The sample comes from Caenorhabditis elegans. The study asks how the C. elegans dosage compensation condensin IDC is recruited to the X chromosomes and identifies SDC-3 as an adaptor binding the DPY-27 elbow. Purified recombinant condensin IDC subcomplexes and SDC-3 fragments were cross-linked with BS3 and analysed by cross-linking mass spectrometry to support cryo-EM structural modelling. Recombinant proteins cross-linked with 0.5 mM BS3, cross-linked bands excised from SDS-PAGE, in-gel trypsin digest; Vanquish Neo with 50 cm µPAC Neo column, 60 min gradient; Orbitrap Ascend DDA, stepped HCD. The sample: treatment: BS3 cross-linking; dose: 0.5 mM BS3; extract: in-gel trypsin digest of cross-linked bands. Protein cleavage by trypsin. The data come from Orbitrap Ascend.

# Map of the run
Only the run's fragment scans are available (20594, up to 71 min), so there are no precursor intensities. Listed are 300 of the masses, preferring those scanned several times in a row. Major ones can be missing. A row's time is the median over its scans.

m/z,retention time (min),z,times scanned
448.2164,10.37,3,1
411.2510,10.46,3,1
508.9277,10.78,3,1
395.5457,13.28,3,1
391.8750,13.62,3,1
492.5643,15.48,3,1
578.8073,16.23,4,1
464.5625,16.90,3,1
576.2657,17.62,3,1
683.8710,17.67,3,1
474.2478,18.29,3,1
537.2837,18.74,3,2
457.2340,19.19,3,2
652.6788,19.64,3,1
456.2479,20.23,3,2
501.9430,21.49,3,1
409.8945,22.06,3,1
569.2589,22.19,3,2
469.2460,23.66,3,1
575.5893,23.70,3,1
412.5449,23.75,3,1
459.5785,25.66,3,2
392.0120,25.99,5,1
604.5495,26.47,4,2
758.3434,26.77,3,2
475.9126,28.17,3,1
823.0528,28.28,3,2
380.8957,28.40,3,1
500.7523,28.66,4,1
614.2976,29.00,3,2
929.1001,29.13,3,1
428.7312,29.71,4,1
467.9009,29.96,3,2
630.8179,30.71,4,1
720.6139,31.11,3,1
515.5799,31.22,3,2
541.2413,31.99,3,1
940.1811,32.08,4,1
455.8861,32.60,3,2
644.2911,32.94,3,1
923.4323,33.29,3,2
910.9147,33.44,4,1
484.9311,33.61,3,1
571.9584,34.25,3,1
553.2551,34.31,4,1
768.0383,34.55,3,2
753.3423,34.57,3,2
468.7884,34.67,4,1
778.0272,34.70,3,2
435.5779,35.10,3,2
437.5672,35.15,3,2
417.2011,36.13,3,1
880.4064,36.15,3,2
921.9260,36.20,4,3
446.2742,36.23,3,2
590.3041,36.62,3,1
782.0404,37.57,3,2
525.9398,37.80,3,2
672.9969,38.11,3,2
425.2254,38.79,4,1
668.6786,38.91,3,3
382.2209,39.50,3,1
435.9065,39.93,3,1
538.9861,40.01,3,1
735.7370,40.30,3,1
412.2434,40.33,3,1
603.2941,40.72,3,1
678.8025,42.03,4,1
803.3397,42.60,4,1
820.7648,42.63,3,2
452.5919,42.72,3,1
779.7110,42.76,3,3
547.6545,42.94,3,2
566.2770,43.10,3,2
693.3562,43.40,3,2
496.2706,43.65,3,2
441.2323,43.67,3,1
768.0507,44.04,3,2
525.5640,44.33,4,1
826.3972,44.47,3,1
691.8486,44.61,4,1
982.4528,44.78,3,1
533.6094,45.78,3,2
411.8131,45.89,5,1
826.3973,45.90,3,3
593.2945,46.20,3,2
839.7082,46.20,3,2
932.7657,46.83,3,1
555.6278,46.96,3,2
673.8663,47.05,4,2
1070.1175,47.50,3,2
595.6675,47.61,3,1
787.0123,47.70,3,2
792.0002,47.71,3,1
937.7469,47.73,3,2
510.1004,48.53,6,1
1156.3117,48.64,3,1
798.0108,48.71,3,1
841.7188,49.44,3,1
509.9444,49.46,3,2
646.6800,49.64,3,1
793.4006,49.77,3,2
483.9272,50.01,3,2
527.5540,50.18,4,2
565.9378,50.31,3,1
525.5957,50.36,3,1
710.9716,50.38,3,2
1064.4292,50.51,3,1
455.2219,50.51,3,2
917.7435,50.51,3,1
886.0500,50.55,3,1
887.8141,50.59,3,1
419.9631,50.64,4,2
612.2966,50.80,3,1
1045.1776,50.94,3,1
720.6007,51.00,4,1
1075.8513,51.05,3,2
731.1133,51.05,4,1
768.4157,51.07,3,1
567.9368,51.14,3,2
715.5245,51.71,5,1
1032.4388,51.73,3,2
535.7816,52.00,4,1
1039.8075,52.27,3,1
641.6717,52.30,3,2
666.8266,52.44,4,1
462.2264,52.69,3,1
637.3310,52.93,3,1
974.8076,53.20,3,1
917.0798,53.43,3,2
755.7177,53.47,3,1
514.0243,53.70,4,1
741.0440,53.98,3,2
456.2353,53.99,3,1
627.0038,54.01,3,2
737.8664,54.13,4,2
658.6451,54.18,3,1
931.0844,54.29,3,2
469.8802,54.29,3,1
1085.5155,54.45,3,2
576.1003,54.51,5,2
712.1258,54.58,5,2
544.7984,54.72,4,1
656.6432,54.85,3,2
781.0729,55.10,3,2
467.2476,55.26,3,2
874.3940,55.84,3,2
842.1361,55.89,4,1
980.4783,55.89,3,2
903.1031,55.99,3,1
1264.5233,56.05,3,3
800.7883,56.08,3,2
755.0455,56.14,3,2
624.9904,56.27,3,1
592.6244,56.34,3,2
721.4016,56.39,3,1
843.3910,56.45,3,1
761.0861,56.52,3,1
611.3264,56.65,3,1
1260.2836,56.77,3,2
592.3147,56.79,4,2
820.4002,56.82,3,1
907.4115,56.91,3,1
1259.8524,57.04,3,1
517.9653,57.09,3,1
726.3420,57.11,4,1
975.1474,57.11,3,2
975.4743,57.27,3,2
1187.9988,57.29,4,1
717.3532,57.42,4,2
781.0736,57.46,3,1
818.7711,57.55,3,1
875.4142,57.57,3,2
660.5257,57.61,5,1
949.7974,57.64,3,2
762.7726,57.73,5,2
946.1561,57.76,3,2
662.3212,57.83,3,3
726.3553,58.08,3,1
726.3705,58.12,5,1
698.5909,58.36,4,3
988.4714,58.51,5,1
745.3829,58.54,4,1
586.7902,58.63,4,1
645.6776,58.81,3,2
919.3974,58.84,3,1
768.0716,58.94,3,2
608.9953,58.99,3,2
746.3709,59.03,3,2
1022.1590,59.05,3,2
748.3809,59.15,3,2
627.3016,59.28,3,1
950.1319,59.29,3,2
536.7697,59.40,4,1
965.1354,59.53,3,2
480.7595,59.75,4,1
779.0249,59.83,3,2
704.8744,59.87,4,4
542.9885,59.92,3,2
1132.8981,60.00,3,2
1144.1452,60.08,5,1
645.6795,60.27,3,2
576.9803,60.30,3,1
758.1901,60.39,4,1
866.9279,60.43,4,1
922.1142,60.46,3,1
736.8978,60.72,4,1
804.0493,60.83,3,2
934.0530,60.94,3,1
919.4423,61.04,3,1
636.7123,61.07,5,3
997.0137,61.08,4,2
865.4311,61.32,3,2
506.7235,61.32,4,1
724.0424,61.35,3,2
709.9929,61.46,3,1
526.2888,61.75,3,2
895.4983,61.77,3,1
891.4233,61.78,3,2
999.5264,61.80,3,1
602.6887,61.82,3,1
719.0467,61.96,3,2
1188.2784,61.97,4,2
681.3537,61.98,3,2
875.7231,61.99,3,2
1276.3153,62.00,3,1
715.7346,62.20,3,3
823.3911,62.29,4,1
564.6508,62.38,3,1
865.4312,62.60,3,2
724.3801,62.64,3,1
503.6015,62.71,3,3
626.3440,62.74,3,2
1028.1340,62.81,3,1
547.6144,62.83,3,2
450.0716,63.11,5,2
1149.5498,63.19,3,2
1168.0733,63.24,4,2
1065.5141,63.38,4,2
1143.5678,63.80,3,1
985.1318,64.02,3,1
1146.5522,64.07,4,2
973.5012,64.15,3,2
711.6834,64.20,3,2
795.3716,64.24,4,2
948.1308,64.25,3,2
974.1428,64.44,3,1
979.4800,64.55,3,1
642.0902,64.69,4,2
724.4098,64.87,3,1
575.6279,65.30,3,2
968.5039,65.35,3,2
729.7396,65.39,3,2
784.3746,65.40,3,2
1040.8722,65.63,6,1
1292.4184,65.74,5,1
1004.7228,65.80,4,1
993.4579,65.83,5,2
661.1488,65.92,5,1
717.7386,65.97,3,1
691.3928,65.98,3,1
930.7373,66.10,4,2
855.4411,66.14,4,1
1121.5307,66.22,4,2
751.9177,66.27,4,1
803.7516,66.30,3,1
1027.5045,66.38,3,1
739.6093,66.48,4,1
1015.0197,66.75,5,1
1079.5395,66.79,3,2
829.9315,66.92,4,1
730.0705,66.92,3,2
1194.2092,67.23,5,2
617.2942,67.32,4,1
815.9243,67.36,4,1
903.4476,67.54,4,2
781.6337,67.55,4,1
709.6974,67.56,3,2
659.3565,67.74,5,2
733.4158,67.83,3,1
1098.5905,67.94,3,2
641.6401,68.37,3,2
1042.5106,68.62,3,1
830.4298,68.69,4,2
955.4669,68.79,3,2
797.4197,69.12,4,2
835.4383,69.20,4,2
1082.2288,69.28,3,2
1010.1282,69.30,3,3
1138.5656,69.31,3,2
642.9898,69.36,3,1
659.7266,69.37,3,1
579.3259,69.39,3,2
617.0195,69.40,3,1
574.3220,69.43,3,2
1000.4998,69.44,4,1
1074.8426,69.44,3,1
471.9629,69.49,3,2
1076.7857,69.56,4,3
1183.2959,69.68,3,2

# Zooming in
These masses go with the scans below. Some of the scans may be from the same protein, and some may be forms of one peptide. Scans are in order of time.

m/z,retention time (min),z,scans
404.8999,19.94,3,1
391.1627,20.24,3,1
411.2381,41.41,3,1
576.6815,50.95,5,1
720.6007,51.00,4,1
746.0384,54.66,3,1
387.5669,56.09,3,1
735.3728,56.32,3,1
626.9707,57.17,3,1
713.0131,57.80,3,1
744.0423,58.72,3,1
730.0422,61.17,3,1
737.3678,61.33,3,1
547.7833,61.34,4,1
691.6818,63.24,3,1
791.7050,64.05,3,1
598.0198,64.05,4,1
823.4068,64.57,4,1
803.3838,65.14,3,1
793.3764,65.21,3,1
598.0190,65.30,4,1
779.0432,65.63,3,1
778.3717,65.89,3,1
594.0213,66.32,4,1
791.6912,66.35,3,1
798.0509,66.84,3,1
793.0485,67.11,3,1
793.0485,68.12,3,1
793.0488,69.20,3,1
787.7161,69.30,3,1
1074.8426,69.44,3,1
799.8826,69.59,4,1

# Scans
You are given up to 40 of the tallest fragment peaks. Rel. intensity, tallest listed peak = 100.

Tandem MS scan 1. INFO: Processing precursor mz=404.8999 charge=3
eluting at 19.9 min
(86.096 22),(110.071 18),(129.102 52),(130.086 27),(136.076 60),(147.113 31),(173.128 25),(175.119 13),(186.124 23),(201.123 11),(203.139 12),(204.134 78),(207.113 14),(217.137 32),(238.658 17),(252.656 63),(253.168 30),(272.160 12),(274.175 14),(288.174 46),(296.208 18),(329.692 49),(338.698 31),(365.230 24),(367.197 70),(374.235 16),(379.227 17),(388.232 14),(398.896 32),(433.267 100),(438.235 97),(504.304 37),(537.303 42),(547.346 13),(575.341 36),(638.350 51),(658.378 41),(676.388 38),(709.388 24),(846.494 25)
Suggested sequence: (+26)-IRHAATVAYGK
Estimated confidence: 90%
Source protein: Condensin complex subunit 1 (dpy-28, Q9U2M1)
Peak labels: {"b3": 433.27, "y4": 438.24, "y2": 204.13, "y3": 367.20, "b4^2": 252.66, "immonium Y": 136.08, "y1-18": 129.10, "y6": 638.35, "b6-18^2": 329.69, "b5^2": 288.17, "y5": 537.30, "b6-18": 658.38, "b6": 676.39, "b4": 504.30, "b5": 575.34, "b3^2": 217.14, "parent-18^3": 398.90, "y1": 147.11, "b6^2": 338.70, "y1-17": 130.09, "b8": 846.49, "int. TV-28": 173.13, "y7": 709.39, "y2-18": 186.12, "immonium L/I": 86.10, "immonium H": 110.07, "b2": 296.21, "b7-18^2": 379.23, "b7^2": 388.23, "a5": 547.35, "int. ATV": 272.16, "int. TV": 201.12}

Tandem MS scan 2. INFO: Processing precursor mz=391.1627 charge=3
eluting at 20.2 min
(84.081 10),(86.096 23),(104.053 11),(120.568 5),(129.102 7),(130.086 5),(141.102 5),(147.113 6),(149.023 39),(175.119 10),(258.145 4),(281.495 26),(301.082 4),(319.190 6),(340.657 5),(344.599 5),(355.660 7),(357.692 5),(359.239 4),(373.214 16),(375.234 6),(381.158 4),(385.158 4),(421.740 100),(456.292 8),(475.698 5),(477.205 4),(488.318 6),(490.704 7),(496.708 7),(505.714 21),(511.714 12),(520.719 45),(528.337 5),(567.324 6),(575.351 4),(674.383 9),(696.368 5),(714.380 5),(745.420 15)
Suggested sequence: MSQDESPLAR, carrying a calcium ion in place of two protons (+37.947 Da) at an undetermined site
Estimated confidence: 90%
Source protein: Condensin complex subunit 1 (dpy-28, Q9U2M1)
Peak labels: {"y9^2": 520.72, "immonium L/I": 86.10, "y9-18^2": 511.71, "immonium M": 104.05, "y1": 175.12, "y4": 456.29, "y6^2": 355.66, "y8^2": 477.21, "y3": 359.24, "parent-18^3": 385.16}

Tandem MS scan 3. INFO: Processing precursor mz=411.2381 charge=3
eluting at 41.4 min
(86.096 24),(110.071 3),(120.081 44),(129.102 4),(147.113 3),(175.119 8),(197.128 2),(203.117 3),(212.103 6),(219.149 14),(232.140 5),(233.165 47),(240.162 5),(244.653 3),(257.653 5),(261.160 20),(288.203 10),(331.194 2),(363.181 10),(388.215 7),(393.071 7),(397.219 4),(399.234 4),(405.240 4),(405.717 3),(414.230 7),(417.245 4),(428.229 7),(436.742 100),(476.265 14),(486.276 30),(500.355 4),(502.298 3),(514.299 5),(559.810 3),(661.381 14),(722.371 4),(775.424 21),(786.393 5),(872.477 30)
Suggested sequence: LFVPNK(cam)LMGR
Estimated confidence: 90%
Source protein: Condensin complex subunit 1 (dpy-28, Q9U2M1)
Peak labels: {"y7^2": 436.74, "a2": 233.17, "immonium F": 120.08, "y8^2": 486.28, "y7": 872.48, "immonium L/I": 86.10, "y6": 775.42, "b2": 261.16, "y4": 476.27, "y5": 661.38, "y3": 363.18, "y1": 175.12, "y6^2": 388.22, "y7-17^2": 428.23, "int. PN": 212.10, "y2": 232.14, "int. PNK(cam)": 397.22, "y9^2": 559.81, "int. VP": 197.13, "y5^2": 331.19}

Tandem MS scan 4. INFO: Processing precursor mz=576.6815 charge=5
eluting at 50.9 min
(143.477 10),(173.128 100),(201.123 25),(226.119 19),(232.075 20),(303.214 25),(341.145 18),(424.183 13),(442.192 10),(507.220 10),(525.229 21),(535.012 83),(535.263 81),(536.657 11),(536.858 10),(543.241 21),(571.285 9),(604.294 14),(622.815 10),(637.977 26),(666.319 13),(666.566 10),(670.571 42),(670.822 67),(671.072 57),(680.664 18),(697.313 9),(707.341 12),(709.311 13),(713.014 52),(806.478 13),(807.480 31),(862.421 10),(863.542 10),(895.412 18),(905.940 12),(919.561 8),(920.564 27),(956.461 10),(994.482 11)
Suggested sequence: TVPQDTTPGATSNDLHHLVSVMC(cam)DKR
Estimated confidence: 90%
Source protein: Condensin complex subunit 1 (dpy-28, Q9U2M1)
Peak labels: {"a2": 173.13, "y19^3": 713.01, "y16^3": 637.98, "y2": 303.21, "b2": 201.12, "int. PQDTT": 543.24, "int. PGA": 226.12, "y18^3": 680.66, "y7": 895.41, "int. PQD": 341.15, "y15^3": 604.29, "y5": 709.31, "y15^2": 905.94, "y24^5": 536.66, "y8": 994.48, "y24^5+i": 536.86, "y10^2": 622.82, "y14^2": 862.42, "int. PQDT": 442.19, "y16^2": 956.46}

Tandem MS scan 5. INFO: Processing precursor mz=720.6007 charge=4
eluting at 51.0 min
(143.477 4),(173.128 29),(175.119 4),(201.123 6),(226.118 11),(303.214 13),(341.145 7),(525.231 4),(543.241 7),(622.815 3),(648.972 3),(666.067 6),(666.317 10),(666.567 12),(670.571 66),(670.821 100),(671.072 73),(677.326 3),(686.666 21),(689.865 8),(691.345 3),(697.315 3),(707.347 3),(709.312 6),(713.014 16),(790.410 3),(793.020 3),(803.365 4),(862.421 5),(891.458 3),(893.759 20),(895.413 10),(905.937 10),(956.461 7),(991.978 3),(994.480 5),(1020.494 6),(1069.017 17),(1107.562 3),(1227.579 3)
The same neutral mass as scan 4, in a different charge state and at about the same time. Recurring here: that scan's y5, y7, y8, y10^2, y14^2, y15^2, y16^2 and y19^3.
Suggested sequence: TVPQDTTPGATSNDLHHLVSVMC(cam)DKR
Estimated confidence: 99%
Source protein: Condensin complex subunit 1 (dpy-28, Q9U2M1)
Peak labels: {"y24^4+i": 670.82, "y24^4+2i": 671.07, "y24^4": 670.57, "a2": 173.13, "y24^3": 893.76, "y19^2": 1069.02, "y19^3": 713.01, "y2": 303.21, "int. PGA": 226.12, "y15^2": 905.94, "y7": 895.41, "y16^2": 956.46, "int. PQDTT": 543.24, "int. PQD": 341.15, "y5": 709.31, "y18^2": 1020.49, "b2": 201.12, "y14^2": 862.42, "y8": 994.48, "y1": 175.12, "y17^2": 991.98, "y9": 1107.56, "y11^2": 691.35, "y10^2": 622.82, "y22^2": 1227.58}

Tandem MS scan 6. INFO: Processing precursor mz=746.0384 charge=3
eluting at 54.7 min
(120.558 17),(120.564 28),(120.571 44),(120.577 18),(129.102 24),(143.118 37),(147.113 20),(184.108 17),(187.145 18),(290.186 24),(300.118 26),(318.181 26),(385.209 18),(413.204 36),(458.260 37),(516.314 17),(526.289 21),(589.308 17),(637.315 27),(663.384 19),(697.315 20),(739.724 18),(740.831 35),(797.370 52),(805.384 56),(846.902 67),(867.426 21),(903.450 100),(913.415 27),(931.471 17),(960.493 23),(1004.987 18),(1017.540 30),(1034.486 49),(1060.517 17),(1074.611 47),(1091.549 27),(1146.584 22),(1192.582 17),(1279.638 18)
Suggested sequence: ESTILVLSHLM(diox)SNDM(ox)IQTR
Estimated confidence: 35%
Source protein: Condensin complex subunit 1 (dpy-28, Q9U2M1), if the peptide is right
Peak labels: {"y15^2": 903.45, "y14^2": 846.90, "y13^2": 797.37, "b4-18": 413.20, "y12^2": 740.83, "b3-18": 300.12, "b5-18": 526.29, "y11^2": 697.32}

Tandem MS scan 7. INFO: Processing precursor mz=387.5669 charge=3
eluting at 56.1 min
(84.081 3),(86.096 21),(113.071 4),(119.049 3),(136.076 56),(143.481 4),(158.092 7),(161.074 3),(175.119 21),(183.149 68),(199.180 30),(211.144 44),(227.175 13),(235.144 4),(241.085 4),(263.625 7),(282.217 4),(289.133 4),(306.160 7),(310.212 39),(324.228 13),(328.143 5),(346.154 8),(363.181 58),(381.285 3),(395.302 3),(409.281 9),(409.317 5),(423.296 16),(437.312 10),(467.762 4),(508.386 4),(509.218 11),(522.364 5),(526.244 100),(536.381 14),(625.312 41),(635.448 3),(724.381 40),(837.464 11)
Suggested sequence: LLPIVVYGMR
Estimated confidence: 99%
Source protein: Condensin complex subunit 1 (dpy-28, Q9U2M1)
Peak labels: {"y4": 526.24, "int. LP-28": 183.15, "y3": 363.18, "immonium Y": 136.08, "int. LP": 211.14, "y5": 625.31, "y6": 724.38, "int. PIV": 310.21, "a2": 199.18, "y1": 175.12, "immonium L/I": 86.10, "int. LPIV": 423.30, "b5": 536.38, "b3": 324.23, "b2": 227.18, "y7": 837.46, "y4-17": 509.22, "b4": 437.31, "int. PIVV": 409.28, "y3-17": 346.15, "y1-17": 158.09, "y2": 306.16, "y4^2": 263.63, "a4": 409.32, "a5": 508.39, "y2-17": 289.13, "y8^2": 467.76, "b6": 635.45}

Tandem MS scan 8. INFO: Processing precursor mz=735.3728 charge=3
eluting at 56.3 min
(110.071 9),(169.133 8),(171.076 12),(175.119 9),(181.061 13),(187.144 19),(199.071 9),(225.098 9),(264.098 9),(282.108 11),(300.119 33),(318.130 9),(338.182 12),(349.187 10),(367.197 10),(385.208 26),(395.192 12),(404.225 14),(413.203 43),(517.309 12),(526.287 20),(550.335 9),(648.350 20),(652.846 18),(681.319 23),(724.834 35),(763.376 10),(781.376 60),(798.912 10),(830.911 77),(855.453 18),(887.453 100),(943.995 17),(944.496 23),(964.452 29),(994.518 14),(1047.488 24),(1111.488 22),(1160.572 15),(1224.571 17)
Suggested sequence: ESTILVLSHLM(ox)SNDMIQTR
Estimated confidence: 99%
Source protein: Condensin complex subunit 1 (dpy-28, Q9U2M1)
Peak labels: {"y15^2": 887.45, "y14^2": 830.91, "y13^2": 781.38, "b4-18": 413.20, "y12^2": 724.83, "b3-18": 300.12, "y8": 964.45, "y9-64": 1047.49, "y11^2": 681.32, "y16^2+i": 944.50, "y9": 1111.49, "y5": 648.35, "b5-18": 526.29, "y15-64^2": 855.45, "y16^2": 944.00, "y10": 1224.57, "y10-64": 1160.57, "y17^2": 994.52, "y3": 404.23, "int. LSH": 338.18, "y4": 517.31, "y14-64^2": 798.91, "y6": 763.38, "b3": 318.13, "int. SH": 225.10, "b2-18": 199.07, "y1": 175.12, "immonium H": 110.07}

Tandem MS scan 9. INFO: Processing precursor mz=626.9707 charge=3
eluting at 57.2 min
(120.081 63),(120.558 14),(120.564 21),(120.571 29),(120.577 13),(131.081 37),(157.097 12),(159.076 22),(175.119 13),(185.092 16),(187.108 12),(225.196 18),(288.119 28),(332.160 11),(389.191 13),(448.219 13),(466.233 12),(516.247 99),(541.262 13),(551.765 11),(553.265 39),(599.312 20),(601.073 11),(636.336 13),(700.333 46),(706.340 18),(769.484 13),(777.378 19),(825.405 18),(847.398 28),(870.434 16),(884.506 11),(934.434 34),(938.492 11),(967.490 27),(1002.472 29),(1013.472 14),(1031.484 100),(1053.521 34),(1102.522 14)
Suggested sequence: SAEISAFAAPSFFSAM(ox)TK
Estimated confidence: 99%
Source protein: Condensin complex subunit 1 (dpy-28, Q9U2M1)
Peak labels: {"y9": 1031.48, "y9^2": 516.25, "immonium F": 120.08, "y6": 700.33, "y5": 553.27, "a2": 131.08, "y8": 934.43, "b3": 288.12, "y7": 847.40, "y9-64": 967.49, "b2": 159.08, "b8": 777.38, "b7": 706.34, "y8-64": 870.43, "int. PS": 185.09, "y9-18": 1013.47, "y10": 1102.52, "b6-18": 541.26, "y6-64": 636.34, "y4-18": 448.22, "y4": 466.23, "int. PS-28": 157.10, "y10^2": 551.77, "int. PSF": 332.16}

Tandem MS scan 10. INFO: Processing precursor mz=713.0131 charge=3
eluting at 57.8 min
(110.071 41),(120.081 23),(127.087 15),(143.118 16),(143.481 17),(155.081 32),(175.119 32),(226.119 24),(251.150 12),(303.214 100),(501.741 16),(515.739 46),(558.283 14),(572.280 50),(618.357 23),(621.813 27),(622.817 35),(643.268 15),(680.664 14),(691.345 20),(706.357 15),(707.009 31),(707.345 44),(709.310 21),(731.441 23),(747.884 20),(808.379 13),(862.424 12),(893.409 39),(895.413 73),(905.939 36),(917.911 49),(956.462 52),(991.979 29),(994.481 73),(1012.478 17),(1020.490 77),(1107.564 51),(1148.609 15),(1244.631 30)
Against scan 4, this peptide measures about 742.35 Da lighter. Shared peaks include that scan's y5, y7, y8, y10^2, y14^2, y15^2, y16^2 and y18^3.
Suggested sequence: PGATSNDLHHLVSVMC(cam)DKR
Estimated confidence: 99%
Source protein: Condensin complex subunit 1 (dpy-28, Q9U2M1)
Peak labels: {"y2": 303.21, "y18^2": 1020.49, "y8": 994.48, "y7": 895.41, "y16^2": 956.46, "y9": 1107.56, "b11^2": 572.28, "b17^2": 917.91, "b10^2": 515.74, "parent-17^3": 707.35, "immonium H": 110.07, "b9": 893.41, "y15^2": 905.94, "y10^2": 622.82, "y1": 175.12, "b2": 155.08, "parent-18^3": 707.01, "y10": 1244.63, "y17^2": 991.98, "b12^2": 621.81, "b3": 226.12, "y5": 709.31, "y12^2": 747.88, "y11^2": 691.35, "b14-17^2": 706.36, "a2": 127.09, "b7": 643.27, "y18^3": 680.66, "y6": 808.38, "y14^2": 862.42, "int. LH": 251.15}

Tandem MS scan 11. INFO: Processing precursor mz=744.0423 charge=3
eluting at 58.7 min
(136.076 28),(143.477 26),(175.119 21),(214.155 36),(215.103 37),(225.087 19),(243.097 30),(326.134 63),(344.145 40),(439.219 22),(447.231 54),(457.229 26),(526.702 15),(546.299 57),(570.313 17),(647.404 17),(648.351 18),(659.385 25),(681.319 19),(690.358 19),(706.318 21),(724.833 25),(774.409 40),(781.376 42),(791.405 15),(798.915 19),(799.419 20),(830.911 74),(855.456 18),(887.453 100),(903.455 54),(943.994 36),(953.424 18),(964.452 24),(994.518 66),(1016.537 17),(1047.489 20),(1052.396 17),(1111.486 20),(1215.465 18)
Against scan 8, the neutral mass is about 26.01 Da heavier. Shared peaks include that scan's y9, y11^2, y12^2, y13^2, y14^2, y15^2, y16^2 and y17^2. Moved by the same mass: scan 8's b3 to 344.15.
Suggested sequence: (+26)-ESTILVLSHLM(ox)SNDMIQTR
Estimated confidence: 85%
Source protein: Condensin complex subunit 1 (dpy-28, Q9U2M1)
Peak labels: {"y15^2": 887.45, "y14^2": 830.91, "y17^2": 994.52, "b3-18": 326.13, "y13^2": 781.38, "b3": 344.15, "a2": 215.10, "y16^2": 943.99, "b2": 243.10, "b4": 457.23, "y12^2": 724.83, "y8": 964.45, "y1": 175.12, "y14-64^2+i": 799.42, "y9-64": 1047.49, "y9": 1111.49, "y11^2": 681.32, "y14-64^2": 798.92, "b2-18": 225.09, "y15-64^2": 855.46, "y5": 648.35, "b5": 570.31}

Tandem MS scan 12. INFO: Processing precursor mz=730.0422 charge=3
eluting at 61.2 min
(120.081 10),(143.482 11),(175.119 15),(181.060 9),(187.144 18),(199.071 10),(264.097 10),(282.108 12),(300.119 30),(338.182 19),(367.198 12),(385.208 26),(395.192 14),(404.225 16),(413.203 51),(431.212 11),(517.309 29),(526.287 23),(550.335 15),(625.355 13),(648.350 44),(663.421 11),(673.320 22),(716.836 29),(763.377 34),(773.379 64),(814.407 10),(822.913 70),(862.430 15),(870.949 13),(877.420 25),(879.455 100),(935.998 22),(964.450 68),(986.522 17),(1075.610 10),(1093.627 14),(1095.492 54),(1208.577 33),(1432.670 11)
Relative to scan 8, this peptide measures about 15.99 Da lighter. Recurring here: that scan's y1, y3, y4, y5, y6 and y8. Moved by the same mass, divided by the ion's charge: scan 8's y9 to 1095.49, y10 to 1208.58, y11^2 to 673.32, y12^2 to 716.84, y13^2 to 773.38.
Suggested sequence: ESTILVLSHLMSNDMIQTR
Estimated confidence: 99%
Source protein: Condensin complex subunit 1 (dpy-28, Q9U2M1)
Peak labels: {"y15^2": 879.46, "y14^2": 822.91, "y8": 964.45, "y13^2": 773.38, "y9": 1095.49, "b4-18": 413.20, "y5": 648.35, "y6": 763.38, "y10": 1208.58, "b3-18": 300.12, "y4": 517.31, "y12^2": 716.84, "y7": 877.42, "b5-18": 526.29, "y11^2": 673.32, "y16^2": 936.00, "int. LSH": 338.18, "y17^2": 986.52, "y3": 404.23, "y1": 175.12, "b10": 1093.63, "y15-17^2": 870.95, "b6-18": 625.36, "y12": 1432.67, "b4": 431.21, "b10-18": 1075.61, "y14-17^2": 814.41, "b2-18": 199.07}

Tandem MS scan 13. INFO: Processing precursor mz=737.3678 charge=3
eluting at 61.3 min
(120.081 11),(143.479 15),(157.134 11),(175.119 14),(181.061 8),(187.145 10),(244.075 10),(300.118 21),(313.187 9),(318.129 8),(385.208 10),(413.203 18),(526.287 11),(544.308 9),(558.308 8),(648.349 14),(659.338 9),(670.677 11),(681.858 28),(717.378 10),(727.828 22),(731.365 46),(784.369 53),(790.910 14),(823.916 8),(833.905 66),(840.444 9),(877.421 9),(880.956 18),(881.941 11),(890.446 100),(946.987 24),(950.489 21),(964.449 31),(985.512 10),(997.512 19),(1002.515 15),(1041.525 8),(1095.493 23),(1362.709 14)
Suggested sequence: unassigned

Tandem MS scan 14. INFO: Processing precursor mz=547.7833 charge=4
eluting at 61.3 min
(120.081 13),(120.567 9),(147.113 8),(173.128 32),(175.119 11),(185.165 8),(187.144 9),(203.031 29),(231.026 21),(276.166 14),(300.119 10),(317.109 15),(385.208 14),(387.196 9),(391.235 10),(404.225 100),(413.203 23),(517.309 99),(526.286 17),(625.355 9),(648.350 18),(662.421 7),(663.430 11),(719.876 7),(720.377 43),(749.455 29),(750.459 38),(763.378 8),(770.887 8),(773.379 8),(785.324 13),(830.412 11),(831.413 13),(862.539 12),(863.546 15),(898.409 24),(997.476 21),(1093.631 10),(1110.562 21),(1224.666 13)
The same neutral mass as scan 12, in a different charge state and at about the same time. The peaks in common include that scan's b10, y1, y3, y4, y5, y6 and y13^2.
Suggested sequence: ESTILVLSHLMSNDMIQTR
Estimated confidence: 99%
Source protein: Condensin complex subunit 1 (dpy-28, Q9U2M1)
Peak labels: {"y3": 404.23, "y4": 517.31, "b4-18": 413.20, "y5": 648.35, "b5-18": 526.29, "int. SND": 317.11, "y2": 276.17, "b11": 1224.67, "y1": 175.12, "b3-18": 300.12, "b10": 1093.63, "b6-18": 625.36, "y3-17": 387.20, "b14^2": 770.89, "y13^2": 773.38, "y6": 763.38}

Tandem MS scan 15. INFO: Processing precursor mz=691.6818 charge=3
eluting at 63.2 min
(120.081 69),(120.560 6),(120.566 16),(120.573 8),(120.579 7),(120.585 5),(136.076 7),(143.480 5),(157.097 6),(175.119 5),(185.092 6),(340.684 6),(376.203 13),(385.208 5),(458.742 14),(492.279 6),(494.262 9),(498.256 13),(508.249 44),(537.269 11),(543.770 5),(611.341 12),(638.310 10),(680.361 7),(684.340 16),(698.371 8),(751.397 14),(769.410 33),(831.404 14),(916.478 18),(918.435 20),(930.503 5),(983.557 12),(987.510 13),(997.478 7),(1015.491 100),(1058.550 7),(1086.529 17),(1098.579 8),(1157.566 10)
Suggested sequence: PLSAEISAFAAPSFFSAMTK
Estimated confidence: 99%
Source protein: Condensin complex subunit 1 (dpy-28, Q9U2M1)
Peak labels: {"y9": 1015.49, "immonium F": 120.08, "y9^2": 508.25, "b8": 769.41, "y8": 918.44, "b9": 916.48, "y10": 1086.53, "y6": 684.34, "y7": 831.40, "b8-18": 751.40, "b5": 498.26, "b10": 987.51, "b6": 611.34, "y5": 537.27, "y11": 1157.57, "b7": 698.37, "y9-18": 997.48, "b7-18": 680.36, "b11": 1058.55, "int. PS-28": 157.10, "int. PS": 185.09, "y10^2": 543.77}

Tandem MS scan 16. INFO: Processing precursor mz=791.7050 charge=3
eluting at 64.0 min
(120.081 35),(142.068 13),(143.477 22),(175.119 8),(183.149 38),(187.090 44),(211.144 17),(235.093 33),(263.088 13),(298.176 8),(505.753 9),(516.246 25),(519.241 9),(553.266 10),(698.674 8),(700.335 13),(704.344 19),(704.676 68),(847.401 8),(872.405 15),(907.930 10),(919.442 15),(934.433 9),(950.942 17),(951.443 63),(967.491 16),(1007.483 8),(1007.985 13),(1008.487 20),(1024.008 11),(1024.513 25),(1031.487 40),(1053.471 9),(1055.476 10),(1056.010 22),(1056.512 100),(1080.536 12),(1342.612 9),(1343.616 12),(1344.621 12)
Suggested sequence: MMPLSAEISAFAAPSFFSAM(ox)TK + a sodium ion in place of a proton (+21.982 Da) (site open)
Estimated confidence: 40%
Source protein: Condensin complex subunit 1 (dpy-28, Q9U2M1), if the peptide is right
Peak labels: {"y9": 1031.49, "immonium F": 120.08, "a2": 235.09, "y9^2": 516.25, "y20-64^2+i": 1024.51, "y20^2": 1056.01, "y19^2+2i": 1008.49, "y20^3": 704.34, "y18^2": 950.94, "y9-64": 967.49, "b2": 263.09, "y19^2+i": 1007.99, "y6": 700.34, "b13+2i": 1344.62, "b13+i": 1343.62, "y20-64^2": 1024.01, "y5": 553.27, "b10": 1053.47, "y8": 934.43, "b13": 1342.61, "y19^2": 1007.48, "y7": 847.40, "int. PLS": 298.18}

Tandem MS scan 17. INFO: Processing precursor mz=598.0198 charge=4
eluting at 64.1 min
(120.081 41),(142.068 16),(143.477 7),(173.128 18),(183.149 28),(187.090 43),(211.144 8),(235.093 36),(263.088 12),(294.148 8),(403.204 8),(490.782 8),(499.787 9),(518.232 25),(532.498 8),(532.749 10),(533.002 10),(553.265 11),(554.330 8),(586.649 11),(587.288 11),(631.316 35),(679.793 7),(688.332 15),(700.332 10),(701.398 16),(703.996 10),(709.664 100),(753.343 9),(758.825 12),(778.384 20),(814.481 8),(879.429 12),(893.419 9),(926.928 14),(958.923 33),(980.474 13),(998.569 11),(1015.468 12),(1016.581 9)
Suggested sequence: unassigned

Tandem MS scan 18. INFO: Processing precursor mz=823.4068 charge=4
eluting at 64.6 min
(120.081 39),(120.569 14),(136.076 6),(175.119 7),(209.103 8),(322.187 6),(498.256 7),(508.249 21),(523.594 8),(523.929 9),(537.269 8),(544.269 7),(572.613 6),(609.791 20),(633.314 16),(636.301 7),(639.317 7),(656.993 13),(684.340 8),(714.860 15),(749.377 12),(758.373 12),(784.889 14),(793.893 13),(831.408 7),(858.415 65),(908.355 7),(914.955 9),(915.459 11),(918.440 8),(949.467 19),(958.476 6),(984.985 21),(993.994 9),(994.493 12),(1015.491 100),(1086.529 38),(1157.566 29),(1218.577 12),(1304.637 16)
Relative to scan 15, the neutral mass is about 1217.57 Da heavier. Shared peaks include scan 15's y5, y6, y7, y8, y9, y9^2, y10 and y11.
Suggested sequence: HAATVAYGK(cam)MMPLSAEISAFAAPSFFSAMTK
Estimated confidence: 55%
Also possible: HAATVAYGKM(cam)MPLSAEISAFAAPSFFSAMTK, probability 10%
Positional isomers that this scan does not fully resolve.
Source protein: Condensin complex subunit 1 (dpy-28, Q9U2M1), if the peptide is right
Peak labels (best match): {"y9": 1015.49, "b16^2": 858.42, "immonium F": 120.08, "y10": 1086.53, "y11": 1157.57, "y9^2": 508.25, "b19-18^2": 984.99, "b11^2": 609.79, "b18-18^2": 949.47, "y12": 1304.64, "b13^2": 714.86, "b15-18^2": 784.89, "b15^2": 793.89, "b14^2": 758.37, "b14-18^2": 749.38, "b19^2+i": 994.49, "b11": 1218.58, "b17^2+i": 915.46, "b17^2": 914.96, "b19^2": 993.99, "b2": 209.10, "y5": 537.27, "y8": 918.44, "y6": 684.34, "int. PLSAE": 498.26, "b10^2": 544.27, "y7": 831.41, "b18^3": 639.32, "b18^2": 958.48, "b16^3": 572.61, "immonium Y": 136.08}

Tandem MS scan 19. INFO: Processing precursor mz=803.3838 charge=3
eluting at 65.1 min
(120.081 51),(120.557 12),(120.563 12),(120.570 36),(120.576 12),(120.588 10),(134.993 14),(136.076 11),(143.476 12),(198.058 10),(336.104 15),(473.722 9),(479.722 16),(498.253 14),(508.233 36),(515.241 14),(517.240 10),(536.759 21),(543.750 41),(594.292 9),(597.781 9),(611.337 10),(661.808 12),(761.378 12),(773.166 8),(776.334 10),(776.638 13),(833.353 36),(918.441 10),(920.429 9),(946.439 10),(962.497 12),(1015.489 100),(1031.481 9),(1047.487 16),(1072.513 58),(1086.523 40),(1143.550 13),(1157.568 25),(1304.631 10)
Suggested sequence: (cam)-MM(ox)PLSAEISAFAAPSFFSAMTK
Estimated confidence: 20%
Also possible: (cam)-M(ox)MPLSAEISAFAAPSFFSAMTK, probability 15%
Positional isomers that this scan does not fully resolve.
Source protein: Condensin complex subunit 1 (dpy-28, Q9U2M1), if the peptide is right
Peak labels (best match): {"y9": 1015.49, "immonium F": 120.08, "y10": 1086.52, "b7": 833.35, "y11": 1157.57, "b2": 336.10, "int. PLSAE": 498.25, "b8": 946.44, "y12": 1304.63, "y8": 918.44, "int. PLSAEI": 611.34}

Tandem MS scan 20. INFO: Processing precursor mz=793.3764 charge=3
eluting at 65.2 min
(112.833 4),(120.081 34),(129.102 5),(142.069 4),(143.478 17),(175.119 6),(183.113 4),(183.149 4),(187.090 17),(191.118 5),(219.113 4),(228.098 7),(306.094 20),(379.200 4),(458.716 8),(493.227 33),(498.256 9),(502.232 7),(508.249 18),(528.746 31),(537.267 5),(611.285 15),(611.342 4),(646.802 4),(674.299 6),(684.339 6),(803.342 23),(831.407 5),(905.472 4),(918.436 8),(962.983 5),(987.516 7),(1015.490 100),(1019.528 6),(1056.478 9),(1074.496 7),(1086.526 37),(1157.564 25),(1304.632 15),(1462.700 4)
Against scan 15, the neutral mass is about 305.08 Da heavier. Shared peaks include scan 15's y5, y6, y7, y8, y9, y9^2, y10 and y11. Moved by the same mass: that scan's b5 to 803.34 (b7 here), b8 to 1074.50 (b10 here).
Suggested sequence: (carb)-MMPLSAEISAFAAPSFFSAMTK
Estimated confidence: 65%
Source protein: Condensin complex subunit 1 (dpy-28, Q9U2M1), if the peptide is right
Peak labels: {"y9": 1015.49, "y10": 1086.53, "immonium F": 120.08, "y11": 1157.56, "b7": 803.34, "b2": 306.09, "y9^2": 508.25, "y12": 1304.63, "int. PLSAE": 498.26, "b10-18": 1056.48, "y8": 918.44, "b10": 1074.50, "y6": 684.34, "b6": 674.30, "y7": 831.41, "int. AF-28": 191.12, "y5": 537.27, "y1-18": 129.10, "y14": 1462.70, "int. AF": 219.11, "int. PLSAEI": 611.34, "y3": 379.20}

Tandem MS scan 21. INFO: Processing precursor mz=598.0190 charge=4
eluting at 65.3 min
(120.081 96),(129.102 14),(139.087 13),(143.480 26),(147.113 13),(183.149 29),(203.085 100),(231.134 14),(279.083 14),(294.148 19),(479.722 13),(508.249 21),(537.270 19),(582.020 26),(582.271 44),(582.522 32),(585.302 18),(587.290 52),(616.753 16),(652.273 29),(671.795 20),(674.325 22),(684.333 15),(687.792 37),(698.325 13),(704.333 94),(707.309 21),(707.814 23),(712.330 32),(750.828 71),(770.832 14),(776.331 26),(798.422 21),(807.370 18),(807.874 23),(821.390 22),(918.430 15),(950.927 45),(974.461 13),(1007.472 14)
Suggested sequence: no confident match

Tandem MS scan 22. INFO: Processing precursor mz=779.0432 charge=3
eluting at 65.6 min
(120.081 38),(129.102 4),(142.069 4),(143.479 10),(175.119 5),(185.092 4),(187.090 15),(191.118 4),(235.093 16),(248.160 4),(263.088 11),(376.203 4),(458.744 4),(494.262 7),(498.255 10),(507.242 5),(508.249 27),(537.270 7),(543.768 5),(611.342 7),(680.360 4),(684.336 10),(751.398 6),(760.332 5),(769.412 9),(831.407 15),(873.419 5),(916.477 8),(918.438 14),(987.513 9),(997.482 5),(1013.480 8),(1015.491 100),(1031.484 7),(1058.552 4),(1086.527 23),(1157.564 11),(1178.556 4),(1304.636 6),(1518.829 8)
Compared with scan 15, the neutral mass is about 262.08 Da heavier. Recurring here: scan 15's y6, y7, y8, y9, y9^2, y10, y10^2 and y11. Shifted by that mass: that scan's b5 to 760.33 (b7 here), b6 to 873.42 (b8 here), b8 to 1031.48 (b10 here), b9 to 1178.56 (b11 here).
Suggested sequence: MMPLSAEISAFAAPSFFSAMTK
Estimated confidence: 99%
Source protein: Condensin complex subunit 1 (dpy-28, Q9U2M1)
Peak labels: {"y9": 1015.49, "immonium F": 120.08, "y9^2": 508.25, "y10": 1086.53, "a2": 235.09, "y7": 831.41, "y8": 918.44, "y11": 1157.56, "b2": 263.09, "int. PLSAE": 498.26, "y6": 684.34, "b10-18": 1013.48, "b10": 1031.48, "int. PLSAEI": 611.34, "y5": 537.27, "y12": 1304.64, "y9-18": 997.48, "b7": 760.33, "b8": 873.42, "y10^2": 543.77, "int. PS": 185.09, "y2": 248.16, "y1-18": 129.10, "b11": 1178.56}

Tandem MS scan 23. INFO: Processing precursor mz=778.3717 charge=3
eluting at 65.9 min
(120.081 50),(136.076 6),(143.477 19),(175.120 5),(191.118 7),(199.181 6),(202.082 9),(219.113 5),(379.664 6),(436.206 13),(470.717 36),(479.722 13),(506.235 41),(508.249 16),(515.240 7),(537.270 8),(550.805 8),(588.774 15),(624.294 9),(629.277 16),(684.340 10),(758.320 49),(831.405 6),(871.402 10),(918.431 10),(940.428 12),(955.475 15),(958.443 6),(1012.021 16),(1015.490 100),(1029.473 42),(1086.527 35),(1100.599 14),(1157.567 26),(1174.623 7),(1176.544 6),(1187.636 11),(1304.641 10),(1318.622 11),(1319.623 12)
Relative to scan 22, this peptide measures about 2.01 Da lighter. Recurring here: that scan's y6, y7, y8, y9, y9^2, y10, y11 and y12. Shifted by that mass: that scan's b7 to 758.32, b8 to 871.40, b10 to 1029.47, b11 to 1176.54.
Suggested sequence: M(ox)MPLS(-h2o)AEISAFAAPSFFSAMTK
Estimated confidence: 50%
Also possible: M(ox)MPLSAE(-h2o)ISAFAAPSFFSAMTK, probability 25%; MM(ox)PLS(-h2o)AEISAFAAPSFFSAMTK, probability 5%
Positional isomers that this scan does not fully resolve.
Source protein: Condensin complex subunit 1 (dpy-28, Q9U2M1)
Peak labels (best match): {"y9": 1015.49, "immonium F": 120.08, "b7": 758.32, "b10": 1029.47, "y10": 1086.53, "y11": 1157.57, "y9^2": 508.25, "b6": 629.28, "b9-18": 940.43, "b13+i": 1319.62, "b13": 1318.62, "b8": 871.40, "y12": 1304.64, "y8": 918.43, "y6": 684.34, "y5": 537.27, "int. AF-28": 191.12, "y7": 831.41, "b9": 958.44, "b11": 1176.54, "int. AF": 219.11}

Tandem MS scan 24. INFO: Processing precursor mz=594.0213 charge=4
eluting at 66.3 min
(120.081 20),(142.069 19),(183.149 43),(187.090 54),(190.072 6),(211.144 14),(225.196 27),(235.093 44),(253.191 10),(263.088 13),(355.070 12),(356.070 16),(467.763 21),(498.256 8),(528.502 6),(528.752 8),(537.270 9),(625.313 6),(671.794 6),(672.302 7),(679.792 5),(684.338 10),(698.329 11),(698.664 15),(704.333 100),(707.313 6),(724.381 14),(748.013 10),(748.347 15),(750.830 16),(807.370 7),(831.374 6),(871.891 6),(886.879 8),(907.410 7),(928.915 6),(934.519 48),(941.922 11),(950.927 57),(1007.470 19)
Suggested sequence: unidentified

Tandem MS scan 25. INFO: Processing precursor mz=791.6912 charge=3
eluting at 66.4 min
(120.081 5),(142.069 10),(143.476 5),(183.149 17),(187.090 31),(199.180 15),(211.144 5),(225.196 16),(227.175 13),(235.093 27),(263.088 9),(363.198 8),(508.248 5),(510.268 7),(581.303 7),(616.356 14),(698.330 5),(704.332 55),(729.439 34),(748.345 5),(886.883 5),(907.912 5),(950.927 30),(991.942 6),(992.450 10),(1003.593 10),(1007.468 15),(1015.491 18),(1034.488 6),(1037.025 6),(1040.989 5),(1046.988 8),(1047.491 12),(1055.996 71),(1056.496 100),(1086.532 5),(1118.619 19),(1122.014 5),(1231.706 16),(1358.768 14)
Suggested sequence: MMPLSAEISAFAAPSFFSAMTK and a calcium ion in place of two protons (+37.947 Da), position not fixed by the fragments
Estimated confidence: 40%
Source protein: Condensin complex subunit 1 (dpy-28, Q9U2M1), if the peptide is right
Peak labels: {"y20^2+i": 1056.50, "y20^2": 1056.00, "y20^3": 704.33, "y18^2": 950.93, "a2": 235.09, "y9": 1015.49, "y19^2": 1007.47, "y20-17^2": 1047.49, "b2": 263.09, "y20-18^2": 1046.99, "y9^2": 508.25, "y10": 1086.53, "immonium F": 120.08}

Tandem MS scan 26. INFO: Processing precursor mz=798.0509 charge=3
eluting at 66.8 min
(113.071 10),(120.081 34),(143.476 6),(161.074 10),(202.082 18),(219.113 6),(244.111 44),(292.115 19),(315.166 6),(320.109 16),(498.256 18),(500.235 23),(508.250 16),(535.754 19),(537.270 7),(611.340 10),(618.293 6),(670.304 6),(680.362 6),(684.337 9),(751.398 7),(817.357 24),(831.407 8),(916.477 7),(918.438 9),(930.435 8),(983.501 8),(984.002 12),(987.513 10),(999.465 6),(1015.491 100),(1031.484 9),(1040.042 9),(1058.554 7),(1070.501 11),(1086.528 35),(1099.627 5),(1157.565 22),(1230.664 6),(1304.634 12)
Relative to scan 22, this peptide measures about 57.02 Da heavier. The peaks in common include scan 22's y6, y7, y8, y9, y9^2, y10, y11 and y12. Moved by the same mass: scan 22's b2 to 320.11, b7 to 817.36, b8 to 930.44.
Suggested sequence: (cam)-MMPLSAEISAFAAPSFFSAMTK
Estimated confidence: 60%
Also possible: M(cam)MPLSAEISAFAAPSFFSAMTK, probability 10%; MM(cam)PLSAEISAFAAPSFFSAMTK, probability 5%
Positional isomers that this scan does not fully resolve.
Source protein: Condensin complex subunit 1 (dpy-28, Q9U2M1), if the peptide is right
Peak labels (best match): {"y9": 1015.49, "y10": 1086.53, "immonium F": 120.08, "b7": 817.36, "y11": 1157.57, "a2": 292.12, "int. PLSAE": 498.26, "y9^2": 508.25, "b2": 320.11, "y12": 1304.63, "b10-18": 1070.50, "a1": 161.07, "int. PLSAEI": 611.34, "y8": 918.44, "y6": 684.34, "b8": 930.44, "y7": 831.41, "y5": 537.27, "b9-18": 999.47, "b6-18": 670.30, "int. AF": 219.11}

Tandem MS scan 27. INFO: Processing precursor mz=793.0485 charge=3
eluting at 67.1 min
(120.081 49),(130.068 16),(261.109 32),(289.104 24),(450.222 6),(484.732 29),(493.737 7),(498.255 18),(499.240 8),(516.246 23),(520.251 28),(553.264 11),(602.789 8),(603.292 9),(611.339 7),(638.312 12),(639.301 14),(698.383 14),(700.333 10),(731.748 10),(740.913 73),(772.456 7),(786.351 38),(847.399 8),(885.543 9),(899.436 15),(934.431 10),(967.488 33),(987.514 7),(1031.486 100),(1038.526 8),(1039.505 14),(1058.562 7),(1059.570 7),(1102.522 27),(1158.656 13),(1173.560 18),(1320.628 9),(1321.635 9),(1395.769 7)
Against scan 9, this peptide measures about 498.23 Da heavier. The peaks in common include that scan's y5, y6, y7, y8, y9, y9^2 and y10. Moved by the same mass: that scan's b3 to 786.35 (b7 here).
Suggested sequence: (+26)-MMPLSAEISAFAAPSFFSAM(ox)TK
Estimated confidence: 85%
Source protein: Condensin complex subunit 1 (dpy-28, Q9U2M1)
Peak labels: {"y9": 1031.49, "immonium F": 120.08, "b7": 786.35, "y9-64": 967.49, "a2": 261.11, "y10": 1102.52, "b2": 289.10, "y9^2": 516.25, "int. PLSAE": 498.26, "y11": 1173.56, "a1": 130.07, "b8": 899.44, "b6-18": 639.30, "y5": 553.26, "y6": 700.33, "y8": 934.43, "y12+i": 1321.64, "y12": 1320.63, "b4": 499.24, "y7": 847.40, "y10-64": 1038.53, "int. PLSAEI": 611.34}

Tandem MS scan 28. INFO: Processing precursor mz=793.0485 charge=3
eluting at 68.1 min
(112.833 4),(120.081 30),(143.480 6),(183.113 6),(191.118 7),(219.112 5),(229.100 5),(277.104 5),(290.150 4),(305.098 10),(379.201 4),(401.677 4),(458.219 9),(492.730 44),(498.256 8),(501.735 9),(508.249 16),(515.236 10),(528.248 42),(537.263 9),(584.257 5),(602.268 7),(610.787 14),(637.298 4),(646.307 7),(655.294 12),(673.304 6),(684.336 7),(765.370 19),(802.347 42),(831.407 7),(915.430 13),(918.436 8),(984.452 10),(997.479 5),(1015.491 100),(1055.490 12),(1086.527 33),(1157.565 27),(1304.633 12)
Suggested sequence: (+26)-M(ox)MPLSAEISAFAAPSFFSAMTK
Estimated confidence: 45%
Also possible: (+26)-MM(ox)PLSAEISAFAAPSFFSAMTK, probability 35%
Positional isomers that this scan does not fully resolve.
Source protein: Condensin complex subunit 1 (dpy-28, Q9U2M1), if the peptide is right
Peak labels (best match): {"y9": 1015.49, "b7": 802.35, "y10": 1086.53, "immonium F": 120.08, "y11": 1157.57, "y9^2": 508.25, "b8": 915.43, "b6-18": 655.29, "y12": 1304.63, "b10-18": 1055.49, "b9-18": 984.45, "b4": 515.24, "b2": 305.10, "y8": 918.44, "int. PLSAE": 498.26, "b5": 602.27, "int. AF-28": 191.12, "y7": 831.41, "y6": 684.34, "b6": 673.30, "int. AF": 219.11, "y9-18": 997.48, "b5-18": 584.26, "int. MP": 229.10, "a2": 277.10, "int. AFA": 290.15, "y3": 379.20, "int. PSFFSA": 637.30}

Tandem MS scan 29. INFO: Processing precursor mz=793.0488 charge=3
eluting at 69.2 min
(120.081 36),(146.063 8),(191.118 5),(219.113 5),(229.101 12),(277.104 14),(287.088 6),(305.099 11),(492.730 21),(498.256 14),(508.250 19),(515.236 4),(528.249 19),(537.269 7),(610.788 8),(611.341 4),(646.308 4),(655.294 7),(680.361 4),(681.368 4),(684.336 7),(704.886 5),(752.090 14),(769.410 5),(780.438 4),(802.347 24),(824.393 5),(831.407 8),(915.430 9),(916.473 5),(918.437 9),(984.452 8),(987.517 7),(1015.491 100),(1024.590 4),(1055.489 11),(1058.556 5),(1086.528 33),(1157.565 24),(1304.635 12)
Suggested sequence: (+26)-MM(ox)PLSAEISAFAAPSFFSAMTK
Estimated confidence: 45%
Also possible: (+26)-M(ox)MPLSAEISAFAAPSFFSAMTK, probability 40%
Positional isomers that this scan does not fully resolve.
Source protein: Condensin complex subunit 1 (dpy-28, Q9U2M1)
Peak labels (best match): {"y9": 1015.49, "immonium F": 120.08, "y10": 1086.53, "b7": 802.35, "y11": 1157.57, "y9^2": 508.25, "a2": 277.10, "int. PLSAE": 498.26, "y12": 1304.64, "b10-18": 1055.49, "b2": 305.10, "y8": 918.44, "b8": 915.43, "y7": 831.41, "b9-18": 984.45, "y5": 537.27, "b6-18": 655.29, "y6": 684.34, "b2-18": 287.09, "int. AF": 219.11, "int. AF-28": 191.12, "int. PLSAEI": 611.34, "b4": 515.24}

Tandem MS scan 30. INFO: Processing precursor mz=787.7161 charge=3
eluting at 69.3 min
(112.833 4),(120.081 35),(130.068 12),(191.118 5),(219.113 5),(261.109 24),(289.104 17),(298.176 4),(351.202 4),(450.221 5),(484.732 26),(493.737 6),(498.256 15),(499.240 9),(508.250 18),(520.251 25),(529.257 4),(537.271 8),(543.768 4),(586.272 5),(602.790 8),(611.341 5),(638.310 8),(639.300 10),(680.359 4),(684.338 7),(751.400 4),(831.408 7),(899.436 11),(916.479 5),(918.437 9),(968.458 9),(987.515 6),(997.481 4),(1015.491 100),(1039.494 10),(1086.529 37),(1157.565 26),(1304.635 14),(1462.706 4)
Against scan 27, this peptide measures about 16.00 Da lighter. Recurring here: scan 27's b2, b4 and b8. Shifted by that mass: scan 27's y5 to 537.27, y6 to 684.34, y7 to 831.41, y8 to 918.44, y9 to 1015.49.
Suggested sequence: (+26)-MMPLSAEISAFAAPSFFSAMTK
Estimated confidence: 70%
Source protein: Condensin complex subunit 1 (dpy-28, Q9U2M1), if the peptide is right
Peak labels: {"y9": 1015.49, "y10": 1086.53, "immonium F": 120.08, "y11": 1157.57, "a2": 261.11, "y9^2": 508.25, "b2": 289.10, "int. PLSAE": 498.26, "y12": 1304.64, "a1": 130.07, "b8": 899.44, "b6-18": 639.30, "b10-18": 1039.49, "y8": 918.44, "b9-18": 968.46, "b4": 499.24, "y5": 537.27, "y7": 831.41, "y6": 684.34, "int. AF": 219.11, "int. AF-28": 191.12, "int. PLSAEI": 611.34, "b5": 586.27, "y14": 1462.71, "y9-18": 997.48, "int. PLS": 298.18, "y10^2": 543.77}

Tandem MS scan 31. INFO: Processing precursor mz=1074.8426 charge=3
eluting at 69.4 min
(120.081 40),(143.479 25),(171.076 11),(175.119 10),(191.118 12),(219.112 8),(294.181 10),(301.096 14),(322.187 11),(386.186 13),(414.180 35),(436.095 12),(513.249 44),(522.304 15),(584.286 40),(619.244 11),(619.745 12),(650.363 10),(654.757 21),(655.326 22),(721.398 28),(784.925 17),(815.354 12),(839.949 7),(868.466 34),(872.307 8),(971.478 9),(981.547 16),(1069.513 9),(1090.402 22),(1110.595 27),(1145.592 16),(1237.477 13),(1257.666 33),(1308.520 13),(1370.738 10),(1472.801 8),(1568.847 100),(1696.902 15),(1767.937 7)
Suggested sequence: (+26)-C(cam)NLVAAC(cam)C(cam)DFAFAQPTLFELFAQSLFR
Estimated confidence: 90%
Source protein: Condensin complex subunit 1 (dpy-28, Q9U2M1)
Peak labels: {"y13": 1568.85, "b4": 513.25, "immonium F": 120.08, "b5": 584.29, "b3": 414.18, "y7": 868.47, "y10": 1257.67, "y6": 721.40, "y9": 1110.60, "b9": 1090.40, "b6": 655.33, "y13^2": 784.93, "y8": 981.55, "y4": 522.30, "y14": 1696.90, "b2": 301.10, "b11": 1308.52, "b10": 1237.48, "a3": 386.19, "int. C(cam)C(cam)D": 436.10, "int. FA-28": 191.12, "b7": 815.35, "y2": 322.19, "y5": 650.36, "y11": 1370.74, "y1": 175.12, "int. FA": 219.11, "y14-18^2": 839.95, "y15": 1767.94}

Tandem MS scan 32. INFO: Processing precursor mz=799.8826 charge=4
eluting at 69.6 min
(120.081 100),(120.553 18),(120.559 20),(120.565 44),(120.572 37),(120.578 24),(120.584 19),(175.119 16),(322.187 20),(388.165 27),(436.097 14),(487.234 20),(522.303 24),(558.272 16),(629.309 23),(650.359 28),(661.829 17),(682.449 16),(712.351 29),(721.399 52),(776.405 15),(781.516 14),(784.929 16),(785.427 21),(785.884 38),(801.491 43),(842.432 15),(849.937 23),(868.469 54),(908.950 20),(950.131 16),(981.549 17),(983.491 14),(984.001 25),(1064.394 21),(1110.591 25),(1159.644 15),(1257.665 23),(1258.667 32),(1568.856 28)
Against scan 31, the neutral mass is about 26.00 Da lighter. Recurring here: that scan's y5, y6, y7, y8, y9, y10, y13 and y13^2. Moved by the same mass: that scan's b3 to 388.17, b4 to 487.23, b5 to 558.27, b6 to 629.31, b9 to 1064.39.
Suggested sequence: C(cam)NLVAAC(cam)C(cam)DFAFAQPTLFELFAQSLFR
Estimated confidence: 99%
Source protein: Condensin complex subunit 1 (dpy-28, Q9U2M1)
Peak labels: {"immonium F": 120.08, "y7": 868.47, "y6": 721.40, "y10+i": 1258.67, "y13": 1568.86, "y5": 650.36, "b3": 388.17, "y9": 1110.59, "y4": 522.30, "y10": 1257.67, "b6": 629.31, "b9": 1064.39, "y13^2+i": 785.43, "b4": 487.23, "y2": 322.19, "y8": 981.55, "y1": 175.12, "b5": 558.27, "y13^2": 784.93, "int. C(cam)C(cam)D": 436.10}

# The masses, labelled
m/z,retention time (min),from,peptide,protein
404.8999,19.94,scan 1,(+26)-IRHAATVAYGK,dpy-28
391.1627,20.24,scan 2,MSQDESPLAR with a calcium ion in place of two protons (+37.947 Da) (unlocalised),dpy-28
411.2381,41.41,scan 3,LFVPNK(cam)LMGR,dpy-28
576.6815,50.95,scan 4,TVPQDTTPGATSNDLHHLVSVMC(cam)DKR,dpy-28
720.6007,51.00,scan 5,TVPQDTTPGATSNDLHHLVSVMC(cam)DKR,dpy-28
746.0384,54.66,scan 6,ESTILVLSHLM(diox)SNDM(ox)IQTR (only a guess),"dpy-28, if the peptide is right"
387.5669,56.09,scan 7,LLPIVVYGMR,dpy-28
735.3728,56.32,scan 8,ESTILVLSHLM(ox)SNDMIQTR,dpy-28
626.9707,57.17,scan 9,SAEISAFAAPSFFSAM(ox)TK,dpy-28
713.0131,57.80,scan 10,PGATSNDLHHLVSVMC(cam)DKR,dpy-28
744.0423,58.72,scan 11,(+26)-ESTILVLSHLM(ox)SNDMIQTR,dpy-28
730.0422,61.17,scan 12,ESTILVLSHLMSNDMIQTR,dpy-28
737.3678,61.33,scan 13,no label,-
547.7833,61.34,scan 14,ESTILVLSHLMSNDMIQTR,dpy-28
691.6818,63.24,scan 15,PLSAEISAFAAPSFFSAMTK,dpy-28
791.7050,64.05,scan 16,"MMPLSAEISAFAAPSFFSAM(ox)TK, carrying a sodium ion in place of a proton (+21.982 Da) at an undetermined site (only a guess)","dpy-28, if the peptide is right"
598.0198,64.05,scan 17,no label,-
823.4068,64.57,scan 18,HAATVAYGK(cam)MMPLSAEISAFAAPSFFSAMTK (uncertain),"dpy-28, if the peptide is right"
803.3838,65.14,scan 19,(cam)-MM(ox)PLSAEISAFAAPSFFSAMTK (only a guess),"dpy-28, if the peptide is right"
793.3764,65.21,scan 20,(carb)-MMPLSAEISAFAAPSFFSAMTK (uncertain),"dpy-28, if the peptide is right"
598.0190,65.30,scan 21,no label,-
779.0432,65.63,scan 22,MMPLSAEISAFAAPSFFSAMTK,dpy-28
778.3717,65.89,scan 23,M(ox)MPLS(-h2o)AEISAFAAPSFFSAMTK (site uncertain),dpy-28
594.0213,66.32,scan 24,no label,-
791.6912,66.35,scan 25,MMPLSAEISAFAAPSFFSAMTK + a calcium ion in place of two protons (+37.947 Da) (site open) (only a guess),"dpy-28, if the peptide is right"
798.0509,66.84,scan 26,(cam)-MMPLSAEISAFAAPSFFSAMTK (uncertain),"dpy-28, if the peptide is right"
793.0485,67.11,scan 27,(+26)-MMPLSAEISAFAAPSFFSAM(ox)TK,dpy-28
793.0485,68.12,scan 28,(+26)-M(ox)MPLSAEISAFAAPSFFSAMTK (only a guess),"dpy-28, if the peptide is right"
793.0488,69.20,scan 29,(+26)-MM(ox)PLSAEISAFAAPSFFSAMTK (site uncertain),dpy-28
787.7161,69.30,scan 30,(+26)-MMPLSAEISAFAAPSFFSAMTK (uncertain),"dpy-28, if the peptide is right"
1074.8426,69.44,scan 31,(+26)-C(cam)NLVAAC(cam)C(cam)DFAFAQPTLFELFAQSLFR,dpy-28
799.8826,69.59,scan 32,C(cam)NLVAAC(cam)C(cam)DFAFAQPTLFELFAQSLFR,dpy-28

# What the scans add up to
- Scans 1, 2, 3, 4, 5, 7, 8, 9, 10, 11, 12, 14, 15, 22, 23, 27, 29, 31 and 32: 11 peptides of Condensin complex subunit 1 (dpy-28, Q9U2M1). These scans cover residues 1088-1133, 1141-1173 and 1181-1236 of its 1499 residues. Scans 6, 16, 18, 19, 20, 25, 26, 28 and 30 may belong here too.